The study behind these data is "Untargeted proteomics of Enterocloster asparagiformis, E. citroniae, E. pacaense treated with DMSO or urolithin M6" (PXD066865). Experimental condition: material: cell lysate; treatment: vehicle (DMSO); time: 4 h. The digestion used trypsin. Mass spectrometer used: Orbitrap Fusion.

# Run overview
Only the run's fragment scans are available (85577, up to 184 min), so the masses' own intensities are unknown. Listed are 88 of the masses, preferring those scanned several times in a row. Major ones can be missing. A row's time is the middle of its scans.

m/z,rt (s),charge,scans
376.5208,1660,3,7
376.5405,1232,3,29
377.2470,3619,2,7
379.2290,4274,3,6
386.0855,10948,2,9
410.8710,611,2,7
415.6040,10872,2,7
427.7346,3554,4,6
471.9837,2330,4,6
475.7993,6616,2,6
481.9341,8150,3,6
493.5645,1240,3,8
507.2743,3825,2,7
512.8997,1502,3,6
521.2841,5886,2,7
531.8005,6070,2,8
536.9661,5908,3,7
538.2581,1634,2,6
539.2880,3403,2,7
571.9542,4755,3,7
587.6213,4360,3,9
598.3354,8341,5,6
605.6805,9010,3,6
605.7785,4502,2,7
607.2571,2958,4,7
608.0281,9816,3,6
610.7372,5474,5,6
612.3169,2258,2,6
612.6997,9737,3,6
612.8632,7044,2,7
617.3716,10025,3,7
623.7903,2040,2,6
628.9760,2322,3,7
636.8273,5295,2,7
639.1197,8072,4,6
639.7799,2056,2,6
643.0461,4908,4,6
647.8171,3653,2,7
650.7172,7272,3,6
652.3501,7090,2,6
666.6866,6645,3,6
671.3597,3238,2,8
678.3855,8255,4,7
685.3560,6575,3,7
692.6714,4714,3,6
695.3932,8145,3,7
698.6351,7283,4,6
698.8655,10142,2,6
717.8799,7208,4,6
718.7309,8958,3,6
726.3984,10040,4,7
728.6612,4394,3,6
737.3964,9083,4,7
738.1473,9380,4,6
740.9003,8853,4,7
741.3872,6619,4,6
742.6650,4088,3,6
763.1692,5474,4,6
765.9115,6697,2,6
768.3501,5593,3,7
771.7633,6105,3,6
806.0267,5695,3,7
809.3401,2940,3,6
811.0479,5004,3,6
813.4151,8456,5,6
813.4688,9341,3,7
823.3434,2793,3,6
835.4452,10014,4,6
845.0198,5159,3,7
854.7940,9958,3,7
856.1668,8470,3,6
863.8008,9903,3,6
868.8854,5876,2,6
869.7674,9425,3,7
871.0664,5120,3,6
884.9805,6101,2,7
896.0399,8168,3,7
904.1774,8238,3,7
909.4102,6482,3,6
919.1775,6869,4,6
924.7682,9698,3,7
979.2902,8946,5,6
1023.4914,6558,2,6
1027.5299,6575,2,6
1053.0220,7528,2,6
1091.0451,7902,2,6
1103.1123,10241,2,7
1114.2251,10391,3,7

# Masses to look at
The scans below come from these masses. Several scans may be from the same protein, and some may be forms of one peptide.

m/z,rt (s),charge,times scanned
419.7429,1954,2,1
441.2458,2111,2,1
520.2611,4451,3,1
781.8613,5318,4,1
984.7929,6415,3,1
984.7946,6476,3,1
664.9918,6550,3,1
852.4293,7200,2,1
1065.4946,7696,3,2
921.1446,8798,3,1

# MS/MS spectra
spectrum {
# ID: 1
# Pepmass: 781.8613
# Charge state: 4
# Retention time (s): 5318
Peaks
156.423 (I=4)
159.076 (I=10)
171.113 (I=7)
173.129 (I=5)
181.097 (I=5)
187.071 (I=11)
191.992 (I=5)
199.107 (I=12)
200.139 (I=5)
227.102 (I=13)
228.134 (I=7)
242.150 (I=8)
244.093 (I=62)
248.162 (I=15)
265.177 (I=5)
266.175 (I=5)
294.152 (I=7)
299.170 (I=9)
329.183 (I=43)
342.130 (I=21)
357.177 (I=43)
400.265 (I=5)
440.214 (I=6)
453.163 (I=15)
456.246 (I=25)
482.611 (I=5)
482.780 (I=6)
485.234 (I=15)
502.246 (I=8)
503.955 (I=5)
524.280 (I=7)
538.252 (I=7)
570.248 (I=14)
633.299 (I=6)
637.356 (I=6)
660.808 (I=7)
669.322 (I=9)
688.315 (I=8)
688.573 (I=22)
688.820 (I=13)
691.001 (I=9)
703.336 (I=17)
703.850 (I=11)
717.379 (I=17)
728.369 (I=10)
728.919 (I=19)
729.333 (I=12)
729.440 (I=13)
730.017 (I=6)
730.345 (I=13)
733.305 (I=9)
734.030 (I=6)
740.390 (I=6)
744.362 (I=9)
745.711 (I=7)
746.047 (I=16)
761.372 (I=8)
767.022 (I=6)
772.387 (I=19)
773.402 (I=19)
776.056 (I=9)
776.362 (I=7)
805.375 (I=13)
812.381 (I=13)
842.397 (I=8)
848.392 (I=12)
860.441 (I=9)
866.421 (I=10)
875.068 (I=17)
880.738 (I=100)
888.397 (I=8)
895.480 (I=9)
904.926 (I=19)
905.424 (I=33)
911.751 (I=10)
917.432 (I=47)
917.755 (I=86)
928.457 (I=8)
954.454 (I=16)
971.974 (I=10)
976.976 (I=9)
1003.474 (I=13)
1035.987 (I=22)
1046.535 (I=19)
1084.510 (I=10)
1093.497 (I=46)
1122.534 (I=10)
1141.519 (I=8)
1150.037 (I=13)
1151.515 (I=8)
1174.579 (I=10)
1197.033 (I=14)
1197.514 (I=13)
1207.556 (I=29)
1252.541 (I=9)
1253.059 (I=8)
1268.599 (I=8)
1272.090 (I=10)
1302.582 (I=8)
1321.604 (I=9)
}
What it could be:
1) DAGIQPEDIDYVNAHGTSTHHNDLFETK [0.99]
From: 3-oxoacyl-[acyl-carrier-protein] synthase 2 (fabF, A0A3E2V8V3, Enterocloster citroniae)
Interpreted peaks:
- 880.738: y23 3+
- 244.093: b3
- 1093.497: y19 2+
- 329.183: a4
- 357.177: b4
- 905.424: y16 2+ isotope
- 1207.556: y21 2+
- 1035.987: y18 2+
- 342.130: int. PED
- 904.926: y16 2+
- 954.454: y17 2+
- 248.162: y2
- 485.234: b5
- 812.381: y14 2+
- 1150.037: y20 2+
- 1003.474: y8
- 805.375: y21 3+
- 848.392: b16 2+
- 729.333: y19 3+
- 187.071: b2
- 1122.534: y9-H2O
- 159.076: a2
- 1272.090: y22 2+
- 866.421: y7
- 1084.510: y19-H2O 2+
- 299.170: int. GIQ
- 733.305: int. PEDIDY
- 691.001: y18 3+
- 1141.519: y20-NH3 2+
- 502.246: y8 2+
- 242.150: int. AGI
- 524.280: y4
- 767.022: y20 3+
- 637.356: y5

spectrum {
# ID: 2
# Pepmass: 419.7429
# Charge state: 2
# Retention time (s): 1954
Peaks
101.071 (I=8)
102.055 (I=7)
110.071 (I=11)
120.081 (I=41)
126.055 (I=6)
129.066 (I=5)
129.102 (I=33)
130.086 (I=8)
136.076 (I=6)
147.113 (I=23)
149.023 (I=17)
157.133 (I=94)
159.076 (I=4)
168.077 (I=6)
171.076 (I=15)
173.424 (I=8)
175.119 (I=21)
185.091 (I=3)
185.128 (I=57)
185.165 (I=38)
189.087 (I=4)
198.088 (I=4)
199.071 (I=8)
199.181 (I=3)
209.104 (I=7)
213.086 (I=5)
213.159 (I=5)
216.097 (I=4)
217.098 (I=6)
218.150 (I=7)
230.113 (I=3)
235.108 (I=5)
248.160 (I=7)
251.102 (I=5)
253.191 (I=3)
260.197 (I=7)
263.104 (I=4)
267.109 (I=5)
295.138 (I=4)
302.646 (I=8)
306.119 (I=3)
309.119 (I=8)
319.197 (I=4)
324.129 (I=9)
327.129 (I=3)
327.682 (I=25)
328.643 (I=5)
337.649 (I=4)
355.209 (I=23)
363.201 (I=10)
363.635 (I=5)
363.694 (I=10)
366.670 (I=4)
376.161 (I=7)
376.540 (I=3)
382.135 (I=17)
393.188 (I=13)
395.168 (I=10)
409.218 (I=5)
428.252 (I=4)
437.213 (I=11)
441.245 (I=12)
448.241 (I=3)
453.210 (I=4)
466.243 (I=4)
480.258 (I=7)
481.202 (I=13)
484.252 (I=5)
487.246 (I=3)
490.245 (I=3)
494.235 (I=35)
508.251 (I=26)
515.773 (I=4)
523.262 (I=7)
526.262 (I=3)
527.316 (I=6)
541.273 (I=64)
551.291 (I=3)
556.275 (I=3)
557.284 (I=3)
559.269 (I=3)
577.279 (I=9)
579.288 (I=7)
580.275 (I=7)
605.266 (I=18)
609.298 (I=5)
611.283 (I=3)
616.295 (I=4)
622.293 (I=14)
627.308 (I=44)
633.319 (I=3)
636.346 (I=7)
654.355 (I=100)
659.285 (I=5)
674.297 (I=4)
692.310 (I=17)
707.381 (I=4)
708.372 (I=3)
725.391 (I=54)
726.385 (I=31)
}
What it could be:
1) LALGEHAK [0.99]
From: a variant or close relative of 3-oxoacyl-[acyl-carrier-protein] synthase 2 (fabF, A0A3E2V8V3, Enterocloster citroniae)
Interpreted peaks:
- 654.355: y6
- 157.133: a2
- 541.273: y5
- 185.128: b2
- 725.391: y7
- 129.102: y1-H2O
- 327.682: y6 2+
- 147.113: y1
- 355.209: y3
- 110.071: imm H
- 437.213: int. LGEH
- 395.168: int. GEHA
- 363.201: y7 2+
- 324.129: int. GEH
- 130.086: y1-NH3
- 523.262: y5-H2O
- 636.346: y6-H2O
- 209.104: int. HA
- 102.055: imm E
- 218.150: y2
- 484.252: y4
- 267.109: int. EH
- 466.243: y4-H2O
- 707.381: y7-H2O
- 306.119: int. GEH-H2O
- 708.372: y7-NH3

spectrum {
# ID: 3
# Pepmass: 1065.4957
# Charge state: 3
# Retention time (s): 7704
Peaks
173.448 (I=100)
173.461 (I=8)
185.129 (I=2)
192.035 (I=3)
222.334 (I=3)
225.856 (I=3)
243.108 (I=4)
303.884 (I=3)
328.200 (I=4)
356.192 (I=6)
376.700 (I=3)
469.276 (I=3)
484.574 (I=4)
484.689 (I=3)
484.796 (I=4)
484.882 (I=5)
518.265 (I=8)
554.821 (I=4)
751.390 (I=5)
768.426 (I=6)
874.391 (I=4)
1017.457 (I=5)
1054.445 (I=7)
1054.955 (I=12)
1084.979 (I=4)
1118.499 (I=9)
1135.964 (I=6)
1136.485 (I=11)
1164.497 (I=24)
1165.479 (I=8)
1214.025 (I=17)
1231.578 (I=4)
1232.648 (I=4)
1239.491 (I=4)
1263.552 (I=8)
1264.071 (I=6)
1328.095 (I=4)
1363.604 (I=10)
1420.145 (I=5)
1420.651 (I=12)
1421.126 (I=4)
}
What it could be:
1) GANILAEVVGYGATC[+58.0055]DAYHITSPAEDGSGAAR [0.90]
From: 3-oxoacyl-[acyl-carrier-protein] synthase 2 (fabF, A0A3E2V8V3, Enterocloster citroniae)
Interpreted peaks:
- 1164.497: y23 2+
- 1214.025: y24 2+
- 1054.955: y21 2+ isotope
- 1420.651: y28 2+ isotope
- 1363.604: y27 2+
- 1118.499: y12
- 1263.552: y25 2+
- 518.265: y6
- 1054.445: y21 2+
- 356.192: b4
- 768.426: b8
- 1135.964: y22 2+
- 1420.145: y28 2+
- 751.390: b8-NH3
- 1017.457: y11
- 1328.095: y26 2+
- 1231.578: y13
- 243.108: b3
- 469.276: b5

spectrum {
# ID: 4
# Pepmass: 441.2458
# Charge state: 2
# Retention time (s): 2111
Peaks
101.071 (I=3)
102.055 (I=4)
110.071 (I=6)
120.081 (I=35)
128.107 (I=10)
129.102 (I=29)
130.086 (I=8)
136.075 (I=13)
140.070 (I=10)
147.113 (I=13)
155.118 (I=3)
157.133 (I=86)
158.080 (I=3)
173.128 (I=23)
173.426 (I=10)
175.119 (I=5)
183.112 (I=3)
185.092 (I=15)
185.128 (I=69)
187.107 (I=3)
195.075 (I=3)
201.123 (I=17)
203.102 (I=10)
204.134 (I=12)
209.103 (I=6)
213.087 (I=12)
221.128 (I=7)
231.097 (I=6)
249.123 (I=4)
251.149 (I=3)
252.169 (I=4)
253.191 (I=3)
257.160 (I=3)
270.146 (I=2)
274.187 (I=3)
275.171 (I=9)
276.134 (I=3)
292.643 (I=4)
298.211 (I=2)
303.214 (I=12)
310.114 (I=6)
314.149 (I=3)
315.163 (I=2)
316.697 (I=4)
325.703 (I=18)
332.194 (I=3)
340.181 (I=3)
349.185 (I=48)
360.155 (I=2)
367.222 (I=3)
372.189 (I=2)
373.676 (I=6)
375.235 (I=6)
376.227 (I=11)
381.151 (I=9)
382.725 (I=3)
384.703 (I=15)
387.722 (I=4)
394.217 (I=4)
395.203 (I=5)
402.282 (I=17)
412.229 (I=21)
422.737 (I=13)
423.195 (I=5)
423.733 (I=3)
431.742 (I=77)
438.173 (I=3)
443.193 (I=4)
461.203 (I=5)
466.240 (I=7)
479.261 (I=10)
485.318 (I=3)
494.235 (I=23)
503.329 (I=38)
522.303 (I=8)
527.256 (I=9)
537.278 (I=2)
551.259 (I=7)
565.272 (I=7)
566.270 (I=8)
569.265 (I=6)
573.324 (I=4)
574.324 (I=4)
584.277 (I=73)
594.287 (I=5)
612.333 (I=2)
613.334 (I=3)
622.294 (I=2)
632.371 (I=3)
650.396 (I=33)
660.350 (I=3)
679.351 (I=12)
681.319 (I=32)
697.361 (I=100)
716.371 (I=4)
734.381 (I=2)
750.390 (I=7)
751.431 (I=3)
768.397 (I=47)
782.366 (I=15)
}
What it could be:
1) LALGDHAGK [0.99]
From: 3-oxoacyl-[acyl-carrier-protein] synthase 2 (fabF, A0A3E2V8V3, Enterocloster citroniae)
Interpreted peaks:
- 697.361: y7
- 157.133: a2
- 584.277: y6
- 185.128: b2
- 349.185: y7 2+
- 768.397: y8
- 129.102: y1-H2O
- 412.229: y4
- 384.703: y8 2+
- 147.113: y1
- 679.351: y7-H2O
- 204.134: y2
- 275.171: y3
- 381.151: int. GDHA
- 527.256: y5
- 566.270: y6-H2O
- 130.086: y1-NH3
- 750.390: y8-H2O
- 310.114: int. GDH
- 110.071: imm H
- 209.103: int. HA
- 395.203: y4-NH3
- 423.195: int. LGDH
- 292.643: y6 2+
- 394.217: y4-H2O
- 187.107: y2-NH3
- 660.350: b7-H2O
- 257.160: y3-H2O
- 340.181: y7-H2O 2+
- 298.211: b3
Looks chimeric with: ETFTVRK, charge 2, m/z 440.75; its peaks: b2 231.097, y2 303.214, y3 402.282, y4 503.329, y5 650.396, b6 734.381

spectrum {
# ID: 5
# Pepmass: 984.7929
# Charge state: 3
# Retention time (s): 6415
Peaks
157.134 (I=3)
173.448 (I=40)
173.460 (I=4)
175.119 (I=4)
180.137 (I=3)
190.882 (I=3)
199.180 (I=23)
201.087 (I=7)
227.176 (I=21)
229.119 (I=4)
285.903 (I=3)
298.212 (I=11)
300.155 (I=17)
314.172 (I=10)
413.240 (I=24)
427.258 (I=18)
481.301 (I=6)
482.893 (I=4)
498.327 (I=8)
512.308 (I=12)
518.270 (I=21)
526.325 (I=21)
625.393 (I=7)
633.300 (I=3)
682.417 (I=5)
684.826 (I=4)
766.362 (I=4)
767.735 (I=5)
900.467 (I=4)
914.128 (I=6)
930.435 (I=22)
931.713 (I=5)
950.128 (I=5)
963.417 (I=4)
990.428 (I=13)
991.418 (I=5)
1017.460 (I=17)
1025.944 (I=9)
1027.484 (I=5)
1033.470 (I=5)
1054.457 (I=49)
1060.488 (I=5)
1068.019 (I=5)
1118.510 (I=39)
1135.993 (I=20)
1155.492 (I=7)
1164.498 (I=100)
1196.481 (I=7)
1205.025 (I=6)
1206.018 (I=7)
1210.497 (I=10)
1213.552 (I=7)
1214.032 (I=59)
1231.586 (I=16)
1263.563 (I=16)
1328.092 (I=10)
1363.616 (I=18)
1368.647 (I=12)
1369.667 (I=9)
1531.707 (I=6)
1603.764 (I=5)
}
Relative to scan 3, the neutral mass is about 242.11 Da lighter. The peaks in common include scan 3's y12, y13, y21 2+, y23 2+, y24 2+, y25 2+, y26 2+ and y27 2+. Shifted by that mass: scan 3's b8 to 526.325 (b5 here).
What it could be:
1) ILAEVVGYGATC[+58.0055]DAYHITSPAEDGSGAAR [0.90]
From: 3-oxoacyl-[acyl-carrier-protein] synthase 2 (fabF, A0A3E2V8V3, Enterocloster citroniae)
Interpreted peaks:
- 1164.498: y23 2+
- 1214.032: y24 2+
- 1054.457: y21 2+
- 1118.510: y12
- 413.240: int. LAEV
- 199.180: a2
- 930.435: y10
- 227.176: b2
- 526.325: b5
- 518.270: y6
- 1135.993: y22 2+
- 427.258: b4
- 1363.616: y27 2+
- 1017.460: y11
- 300.155: int. AEV
- 1263.563: y25 2+
- 1231.586: y13
- 990.428: y19 2+
- 1368.647: y14
- 298.212: b3
- 314.172: int. LAE
- 1328.092: y26 2+
- 1025.944: y20 2+
- 498.327: a5
- 1155.492: y23-H2O 2+
- 201.087: int. AE
- 625.393: b6
- 1205.025: y24-H2O 2+
- 1531.707: y15
- 682.417: b7
- 684.826: y14 2+
- 229.119: int. EV
- 766.362: y15 2+
- 175.119: y1
- 633.300: y7

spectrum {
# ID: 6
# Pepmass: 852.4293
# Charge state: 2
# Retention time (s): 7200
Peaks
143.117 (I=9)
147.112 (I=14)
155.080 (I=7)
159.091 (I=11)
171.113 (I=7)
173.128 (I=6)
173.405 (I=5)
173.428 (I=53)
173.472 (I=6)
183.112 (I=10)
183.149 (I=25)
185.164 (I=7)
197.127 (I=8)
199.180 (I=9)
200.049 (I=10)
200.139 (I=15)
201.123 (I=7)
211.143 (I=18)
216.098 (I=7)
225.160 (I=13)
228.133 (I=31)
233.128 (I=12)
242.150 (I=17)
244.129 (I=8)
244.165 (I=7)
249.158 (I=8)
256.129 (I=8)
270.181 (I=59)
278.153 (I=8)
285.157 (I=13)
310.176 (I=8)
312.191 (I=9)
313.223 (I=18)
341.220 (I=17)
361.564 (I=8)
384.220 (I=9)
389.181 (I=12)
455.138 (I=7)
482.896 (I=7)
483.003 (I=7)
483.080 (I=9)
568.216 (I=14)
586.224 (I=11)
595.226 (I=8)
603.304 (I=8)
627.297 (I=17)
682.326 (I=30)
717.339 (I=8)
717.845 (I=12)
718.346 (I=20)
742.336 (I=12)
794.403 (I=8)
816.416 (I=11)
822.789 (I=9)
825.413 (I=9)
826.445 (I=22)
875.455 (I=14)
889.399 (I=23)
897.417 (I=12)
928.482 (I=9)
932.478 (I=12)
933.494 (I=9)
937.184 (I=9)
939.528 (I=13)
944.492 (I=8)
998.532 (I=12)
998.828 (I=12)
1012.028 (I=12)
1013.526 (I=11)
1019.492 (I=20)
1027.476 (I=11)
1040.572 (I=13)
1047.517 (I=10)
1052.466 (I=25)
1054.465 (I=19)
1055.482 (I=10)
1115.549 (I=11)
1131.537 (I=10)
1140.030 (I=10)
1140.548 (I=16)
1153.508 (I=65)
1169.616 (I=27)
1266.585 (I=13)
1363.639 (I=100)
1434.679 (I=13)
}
What it could be:
1) VGIAPITYFDTTDYK [0.99]
From: 3-oxoacyl-[acyl-carrier-protein] synthase 2 (fabF, A0A3E2V8V3, Enterocloster citroniae)
Interpreted peaks:
- 1363.639: y11
- 1153.508: y9
- 270.181: b3
- 682.326: y11 2+
- 1052.466: y8
- 889.399: y7
- 718.346: y12 2+ isotope
- 313.223: a4
- 341.220: b4
- 627.297: y5
- 242.150: int. GIA
- 147.112: y1
- 1266.585: y10
- 1434.679: y12
- 717.845: y12 2+
- 742.336: y6
- 312.191: int. PIT
- 310.176: y2

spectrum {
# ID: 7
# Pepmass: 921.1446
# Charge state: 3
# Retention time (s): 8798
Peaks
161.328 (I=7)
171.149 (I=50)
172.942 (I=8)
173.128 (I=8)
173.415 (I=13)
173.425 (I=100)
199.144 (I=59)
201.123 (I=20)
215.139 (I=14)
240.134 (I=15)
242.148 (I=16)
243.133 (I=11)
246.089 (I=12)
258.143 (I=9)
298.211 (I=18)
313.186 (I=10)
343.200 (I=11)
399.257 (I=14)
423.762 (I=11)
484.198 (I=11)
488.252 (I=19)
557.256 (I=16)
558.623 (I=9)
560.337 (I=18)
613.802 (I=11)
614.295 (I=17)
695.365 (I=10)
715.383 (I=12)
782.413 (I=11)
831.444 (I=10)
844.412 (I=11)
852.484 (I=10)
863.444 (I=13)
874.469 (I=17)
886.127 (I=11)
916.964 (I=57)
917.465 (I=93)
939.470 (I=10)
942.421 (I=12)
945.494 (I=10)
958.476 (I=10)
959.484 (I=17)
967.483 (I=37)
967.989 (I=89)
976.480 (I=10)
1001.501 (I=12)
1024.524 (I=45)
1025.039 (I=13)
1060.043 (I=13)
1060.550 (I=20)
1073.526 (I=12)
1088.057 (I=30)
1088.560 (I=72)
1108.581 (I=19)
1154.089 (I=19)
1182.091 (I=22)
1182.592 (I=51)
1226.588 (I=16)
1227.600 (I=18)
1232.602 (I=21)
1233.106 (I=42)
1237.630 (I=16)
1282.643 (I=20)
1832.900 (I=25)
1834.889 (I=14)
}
What it could be:
1) VVVTGMGAITPIGNDVESFWQGLKDK [0.90]
From: 3-oxoacyl-[acyl-carrier-protein] synthase 2 (fabF, A0A3E2V8V3, Enterocloster citroniae)
Interpreted peaks:
- 917.465: y16 2+ isotope
- 1088.560: y20 2+ isotope
- 199.144: b2
- 916.964: y16 2+
- 1182.592: y22 2+ isotope
- 171.149: a2
- 1233.106: y23 2+ isotope
- 967.483: y17 2+
- 1088.057: y20 2+
- 1832.900: y16
- 1182.091: y22 2+
- 1232.602: y23 2+
- 1108.581: y9
- 298.211: b3
- 560.337: y5
- 874.469: y7
- 242.148: int. GAI
- 1237.630: y10
- 240.134: int. VTG-H2O
- 399.257: b4
- 246.089: int. GMG
- 715.383: b8
- 958.476: y17-H2O 2+
- 258.143: int. VTG

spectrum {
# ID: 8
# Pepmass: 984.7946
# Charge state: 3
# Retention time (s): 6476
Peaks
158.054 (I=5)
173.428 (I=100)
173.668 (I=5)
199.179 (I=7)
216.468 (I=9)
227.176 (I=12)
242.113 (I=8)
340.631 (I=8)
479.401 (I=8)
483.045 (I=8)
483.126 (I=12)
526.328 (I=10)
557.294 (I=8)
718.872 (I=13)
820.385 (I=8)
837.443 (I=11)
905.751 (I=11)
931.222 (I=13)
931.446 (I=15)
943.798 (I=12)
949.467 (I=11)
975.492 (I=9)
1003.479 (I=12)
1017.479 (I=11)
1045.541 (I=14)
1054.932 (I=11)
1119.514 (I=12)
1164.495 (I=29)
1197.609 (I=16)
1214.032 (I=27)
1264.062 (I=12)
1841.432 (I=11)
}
Same precursor as scan 5. Recurring here: that scan's b2, b5, y11, y23 2+ and y24 2+.
What it could be:
1) ILAEVVGYGATC[+58.0055]DAYHITSPAEDGSGAAR [0.60]
From: 3-oxoacyl-[acyl-carrier-protein] synthase 2 (fabF, A0A3E2V8V3, Enterocloster citroniae), if the peptide is right
Interpreted peaks:
- 1164.495: y23 2+
- 1214.032: y24 2+
- 227.176: b2
- 1017.479: y11
- 526.328: b5
- 199.179: a2

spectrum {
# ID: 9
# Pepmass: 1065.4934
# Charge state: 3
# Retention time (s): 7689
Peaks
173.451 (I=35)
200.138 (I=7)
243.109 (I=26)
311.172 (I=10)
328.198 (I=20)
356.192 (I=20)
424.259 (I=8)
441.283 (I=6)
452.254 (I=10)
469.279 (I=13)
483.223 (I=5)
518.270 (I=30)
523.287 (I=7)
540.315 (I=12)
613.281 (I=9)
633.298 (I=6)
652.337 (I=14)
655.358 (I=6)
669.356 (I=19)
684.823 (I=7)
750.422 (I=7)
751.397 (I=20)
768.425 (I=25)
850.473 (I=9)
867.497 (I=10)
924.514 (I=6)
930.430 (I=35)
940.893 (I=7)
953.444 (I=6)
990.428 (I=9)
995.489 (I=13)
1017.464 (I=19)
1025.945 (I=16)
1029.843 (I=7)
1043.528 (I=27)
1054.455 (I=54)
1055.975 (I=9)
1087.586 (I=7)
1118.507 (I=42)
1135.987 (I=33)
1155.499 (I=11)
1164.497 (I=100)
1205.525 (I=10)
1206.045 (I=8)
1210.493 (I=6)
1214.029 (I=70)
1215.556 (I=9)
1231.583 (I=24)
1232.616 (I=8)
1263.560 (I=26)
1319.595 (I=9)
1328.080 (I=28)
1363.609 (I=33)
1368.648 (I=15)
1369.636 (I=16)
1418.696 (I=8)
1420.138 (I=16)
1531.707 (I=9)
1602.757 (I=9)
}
The same precursor as scan 3 and at about the same time. Recurring here: that scan's y21 2+, y22 2+, y23 2+, y24 2+, y25 2+, y26 2+, y27 2+ and y28 2+.
What it could be:
1) GANILAEVVGYGATC[+58.0055]DAYHITSPAEDGSGAAR [0.90]
From: 3-oxoacyl-[acyl-carrier-protein] synthase 2 (fabF, A0A3E2V8V3, Enterocloster citroniae)
Interpreted peaks:
- 1164.497: y23 2+
- 1214.029: y24 2+
- 1054.455: y21 2+
- 1118.507: y12
- 930.430: y10
- 1363.609: y27 2+
- 1135.987: y22 2+
- 518.270: y6
- 1328.080: y26 2+
- 1263.560: y25 2+
- 243.109: b3
- 768.425: b8
- 1231.583: y13
- 328.198: a4
- 356.192: b4
- 751.397: b8-NH3
- 1017.464: y11
- 669.356: b7
- 1420.138: y28 2+
- 1025.945: y20 2+
- 1368.648: y14
- 652.337: b7-NH3
- 469.279: b5
- 540.315: b6
- 1155.499: y23-H2O 2+
- 1205.525: y24-NH3 2+
- 452.254: b5-NH3
- 867.497: b9
- 1319.595: y26-NH3 2+
- 850.473: b9-NH3
- 990.428: y19 2+
- 1602.757: y16
- 1531.707: y15
- 684.823: y14 2+
- 1087.586: b11
- 750.422: b8-H2O
- 523.287: b6-NH3
- 924.514: b10
- 441.283: a5
- 633.298: y7

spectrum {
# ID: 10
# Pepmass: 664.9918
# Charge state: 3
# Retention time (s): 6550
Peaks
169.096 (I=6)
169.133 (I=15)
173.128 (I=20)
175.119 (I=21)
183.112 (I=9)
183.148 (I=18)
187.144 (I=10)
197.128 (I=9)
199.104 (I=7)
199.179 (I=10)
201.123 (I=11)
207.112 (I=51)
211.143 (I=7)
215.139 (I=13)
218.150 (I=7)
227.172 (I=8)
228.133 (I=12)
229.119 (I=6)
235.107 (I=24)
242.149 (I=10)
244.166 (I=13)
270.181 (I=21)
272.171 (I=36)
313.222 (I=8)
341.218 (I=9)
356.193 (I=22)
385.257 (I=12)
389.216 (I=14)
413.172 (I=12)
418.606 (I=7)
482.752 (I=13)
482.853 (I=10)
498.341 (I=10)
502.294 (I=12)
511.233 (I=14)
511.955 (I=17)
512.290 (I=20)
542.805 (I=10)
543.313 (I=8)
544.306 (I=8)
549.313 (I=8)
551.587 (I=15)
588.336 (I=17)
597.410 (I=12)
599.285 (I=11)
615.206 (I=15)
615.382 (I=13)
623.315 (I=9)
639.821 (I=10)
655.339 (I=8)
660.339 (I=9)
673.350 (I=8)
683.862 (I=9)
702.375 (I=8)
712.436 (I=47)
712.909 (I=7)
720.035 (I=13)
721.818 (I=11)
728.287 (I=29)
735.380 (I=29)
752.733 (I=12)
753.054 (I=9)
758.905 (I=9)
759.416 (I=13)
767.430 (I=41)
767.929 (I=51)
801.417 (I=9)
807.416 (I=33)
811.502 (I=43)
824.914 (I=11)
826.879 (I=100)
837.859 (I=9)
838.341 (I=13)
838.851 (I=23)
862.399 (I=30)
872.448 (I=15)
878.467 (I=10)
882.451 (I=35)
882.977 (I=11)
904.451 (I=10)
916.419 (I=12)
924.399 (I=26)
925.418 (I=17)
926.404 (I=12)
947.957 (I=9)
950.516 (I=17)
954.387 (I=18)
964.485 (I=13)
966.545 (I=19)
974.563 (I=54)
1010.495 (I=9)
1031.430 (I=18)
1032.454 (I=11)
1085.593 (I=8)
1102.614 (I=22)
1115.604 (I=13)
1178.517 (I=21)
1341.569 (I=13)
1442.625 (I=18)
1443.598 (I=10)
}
Relative to scan 6, this peptide measures about 289.11 Da heavier. Shared peaks include scan 6's b3 and b4. Shifted by that mass: scan 6's y2 to 599.285 (y4 here), y5 to 916.419 (y7 here), y6 to 1031.430 (y8 here), y7 to 1178.517 (y9 here), y8 to 1341.569 (y10 here).
What it could be:
1) VGIAPITYFDTTDYKC[+58.0055]K [0.90]
From: 3-oxoacyl-[acyl-carrier-protein] synthase 2 (fabF, A0A3E2V8V3, Enterocloster citroniae)
Interpreted peaks:
- 826.879: y13 2+
- 862.399: y14 2+
- 1178.517: y9
- 270.181: b3
- 1442.625: y11
- 1031.430: y8
- 1341.569: y10
- 916.419: y7
- 599.285: y4
- 721.818: y11 2+
- 341.218: b4
- 313.222: a4

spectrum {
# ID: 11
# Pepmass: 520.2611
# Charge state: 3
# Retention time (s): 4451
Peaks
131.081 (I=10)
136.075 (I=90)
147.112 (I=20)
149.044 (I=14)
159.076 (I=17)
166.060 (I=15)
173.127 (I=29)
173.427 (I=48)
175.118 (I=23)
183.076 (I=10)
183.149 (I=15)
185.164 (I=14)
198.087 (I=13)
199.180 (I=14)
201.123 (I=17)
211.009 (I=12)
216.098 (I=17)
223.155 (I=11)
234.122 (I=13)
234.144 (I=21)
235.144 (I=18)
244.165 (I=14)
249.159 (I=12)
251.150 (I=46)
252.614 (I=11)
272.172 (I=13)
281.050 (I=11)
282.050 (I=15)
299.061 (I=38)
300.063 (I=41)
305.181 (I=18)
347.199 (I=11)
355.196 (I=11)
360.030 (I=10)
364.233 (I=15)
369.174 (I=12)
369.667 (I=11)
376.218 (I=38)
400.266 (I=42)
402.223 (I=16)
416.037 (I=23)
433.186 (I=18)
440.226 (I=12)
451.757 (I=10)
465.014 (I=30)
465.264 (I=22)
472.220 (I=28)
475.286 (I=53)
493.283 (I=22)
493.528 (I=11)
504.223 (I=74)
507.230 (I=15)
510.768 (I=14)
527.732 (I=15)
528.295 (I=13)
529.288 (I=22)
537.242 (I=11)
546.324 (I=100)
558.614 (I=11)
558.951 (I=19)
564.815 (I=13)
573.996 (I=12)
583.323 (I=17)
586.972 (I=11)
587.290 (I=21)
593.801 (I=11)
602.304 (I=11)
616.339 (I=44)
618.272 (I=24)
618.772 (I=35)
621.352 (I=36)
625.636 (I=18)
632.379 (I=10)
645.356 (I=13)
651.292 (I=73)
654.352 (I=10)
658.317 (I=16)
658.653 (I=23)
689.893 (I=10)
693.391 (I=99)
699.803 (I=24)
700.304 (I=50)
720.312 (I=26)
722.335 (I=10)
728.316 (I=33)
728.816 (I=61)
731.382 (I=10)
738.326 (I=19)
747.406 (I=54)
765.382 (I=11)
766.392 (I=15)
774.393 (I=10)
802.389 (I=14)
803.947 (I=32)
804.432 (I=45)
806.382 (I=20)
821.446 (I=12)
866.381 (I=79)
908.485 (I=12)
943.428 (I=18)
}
What it could be:
1) RM[Oxidation]EAFSQFAVAASK [0.99]
From: 3-oxoacyl-[acyl-carrier-protein] synthase 2 (fabF, A0A3E2V8V3, Enterocloster citroniae)
Interpreted peaks:
- 546.324: y6
- 693.391: y7
- 866.381: b7
- 504.223: b4
- 651.292: b5
- 475.286: y5
- 376.218: y4
- 720.312: b6-H2O
- 234.144: y2
- 587.290: b5-CH4SO
- 147.112: y1
- 738.326: b6
- 433.186: b3
- 305.181: y3
- 402.223: y8-H2O 2+
- 507.230: b8 2+
- 908.485: y9
- 440.226: b4-CH4SO
- 821.446: y8
- 369.667: b6 2+
- 347.199: y7 2+
- 252.614: b4 2+

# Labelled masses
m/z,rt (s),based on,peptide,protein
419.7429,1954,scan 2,LALGEHAK,a variant or close relative of fabF
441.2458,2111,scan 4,LALGDHAGK,fabF
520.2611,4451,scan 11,RM[Oxidation]EAFSQFAVAASK,fabF
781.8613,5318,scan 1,DAGIQPEDIDYVNAHGTSTHHNDLFETK,fabF
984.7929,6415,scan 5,ILAEVVGYGATC[+58.0055]DAYHITSPAEDGSGAAR,fabF
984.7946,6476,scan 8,ILAEVVGYGATC[+58.0055]DAYHITSPAEDGSGAAR (uncertain),"fabF, if the peptide is right"
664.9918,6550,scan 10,VGIAPITYFDTTDYKC[+58.0055]K,fabF
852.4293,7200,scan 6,VGIAPITYFDTTDYK,fabF
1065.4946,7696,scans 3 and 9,GANILAEVVGYGATC[+58.0055]DAYHITSPAEDGSGAAR,fabF
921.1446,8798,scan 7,VVVTGMGAITPIGNDVESFWQGLKDK,fabF

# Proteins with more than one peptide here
- Scans 1, 2, 3, 4, 5, 6, 7, 9, 10 and 11: 9 peptides of 3-oxoacyl-[acyl-carrier-protein] synthase 2 (fabF, A0A3E2V8V3, Enterocloster citroniae) or of its close relatives. Scan 8 may belong here too.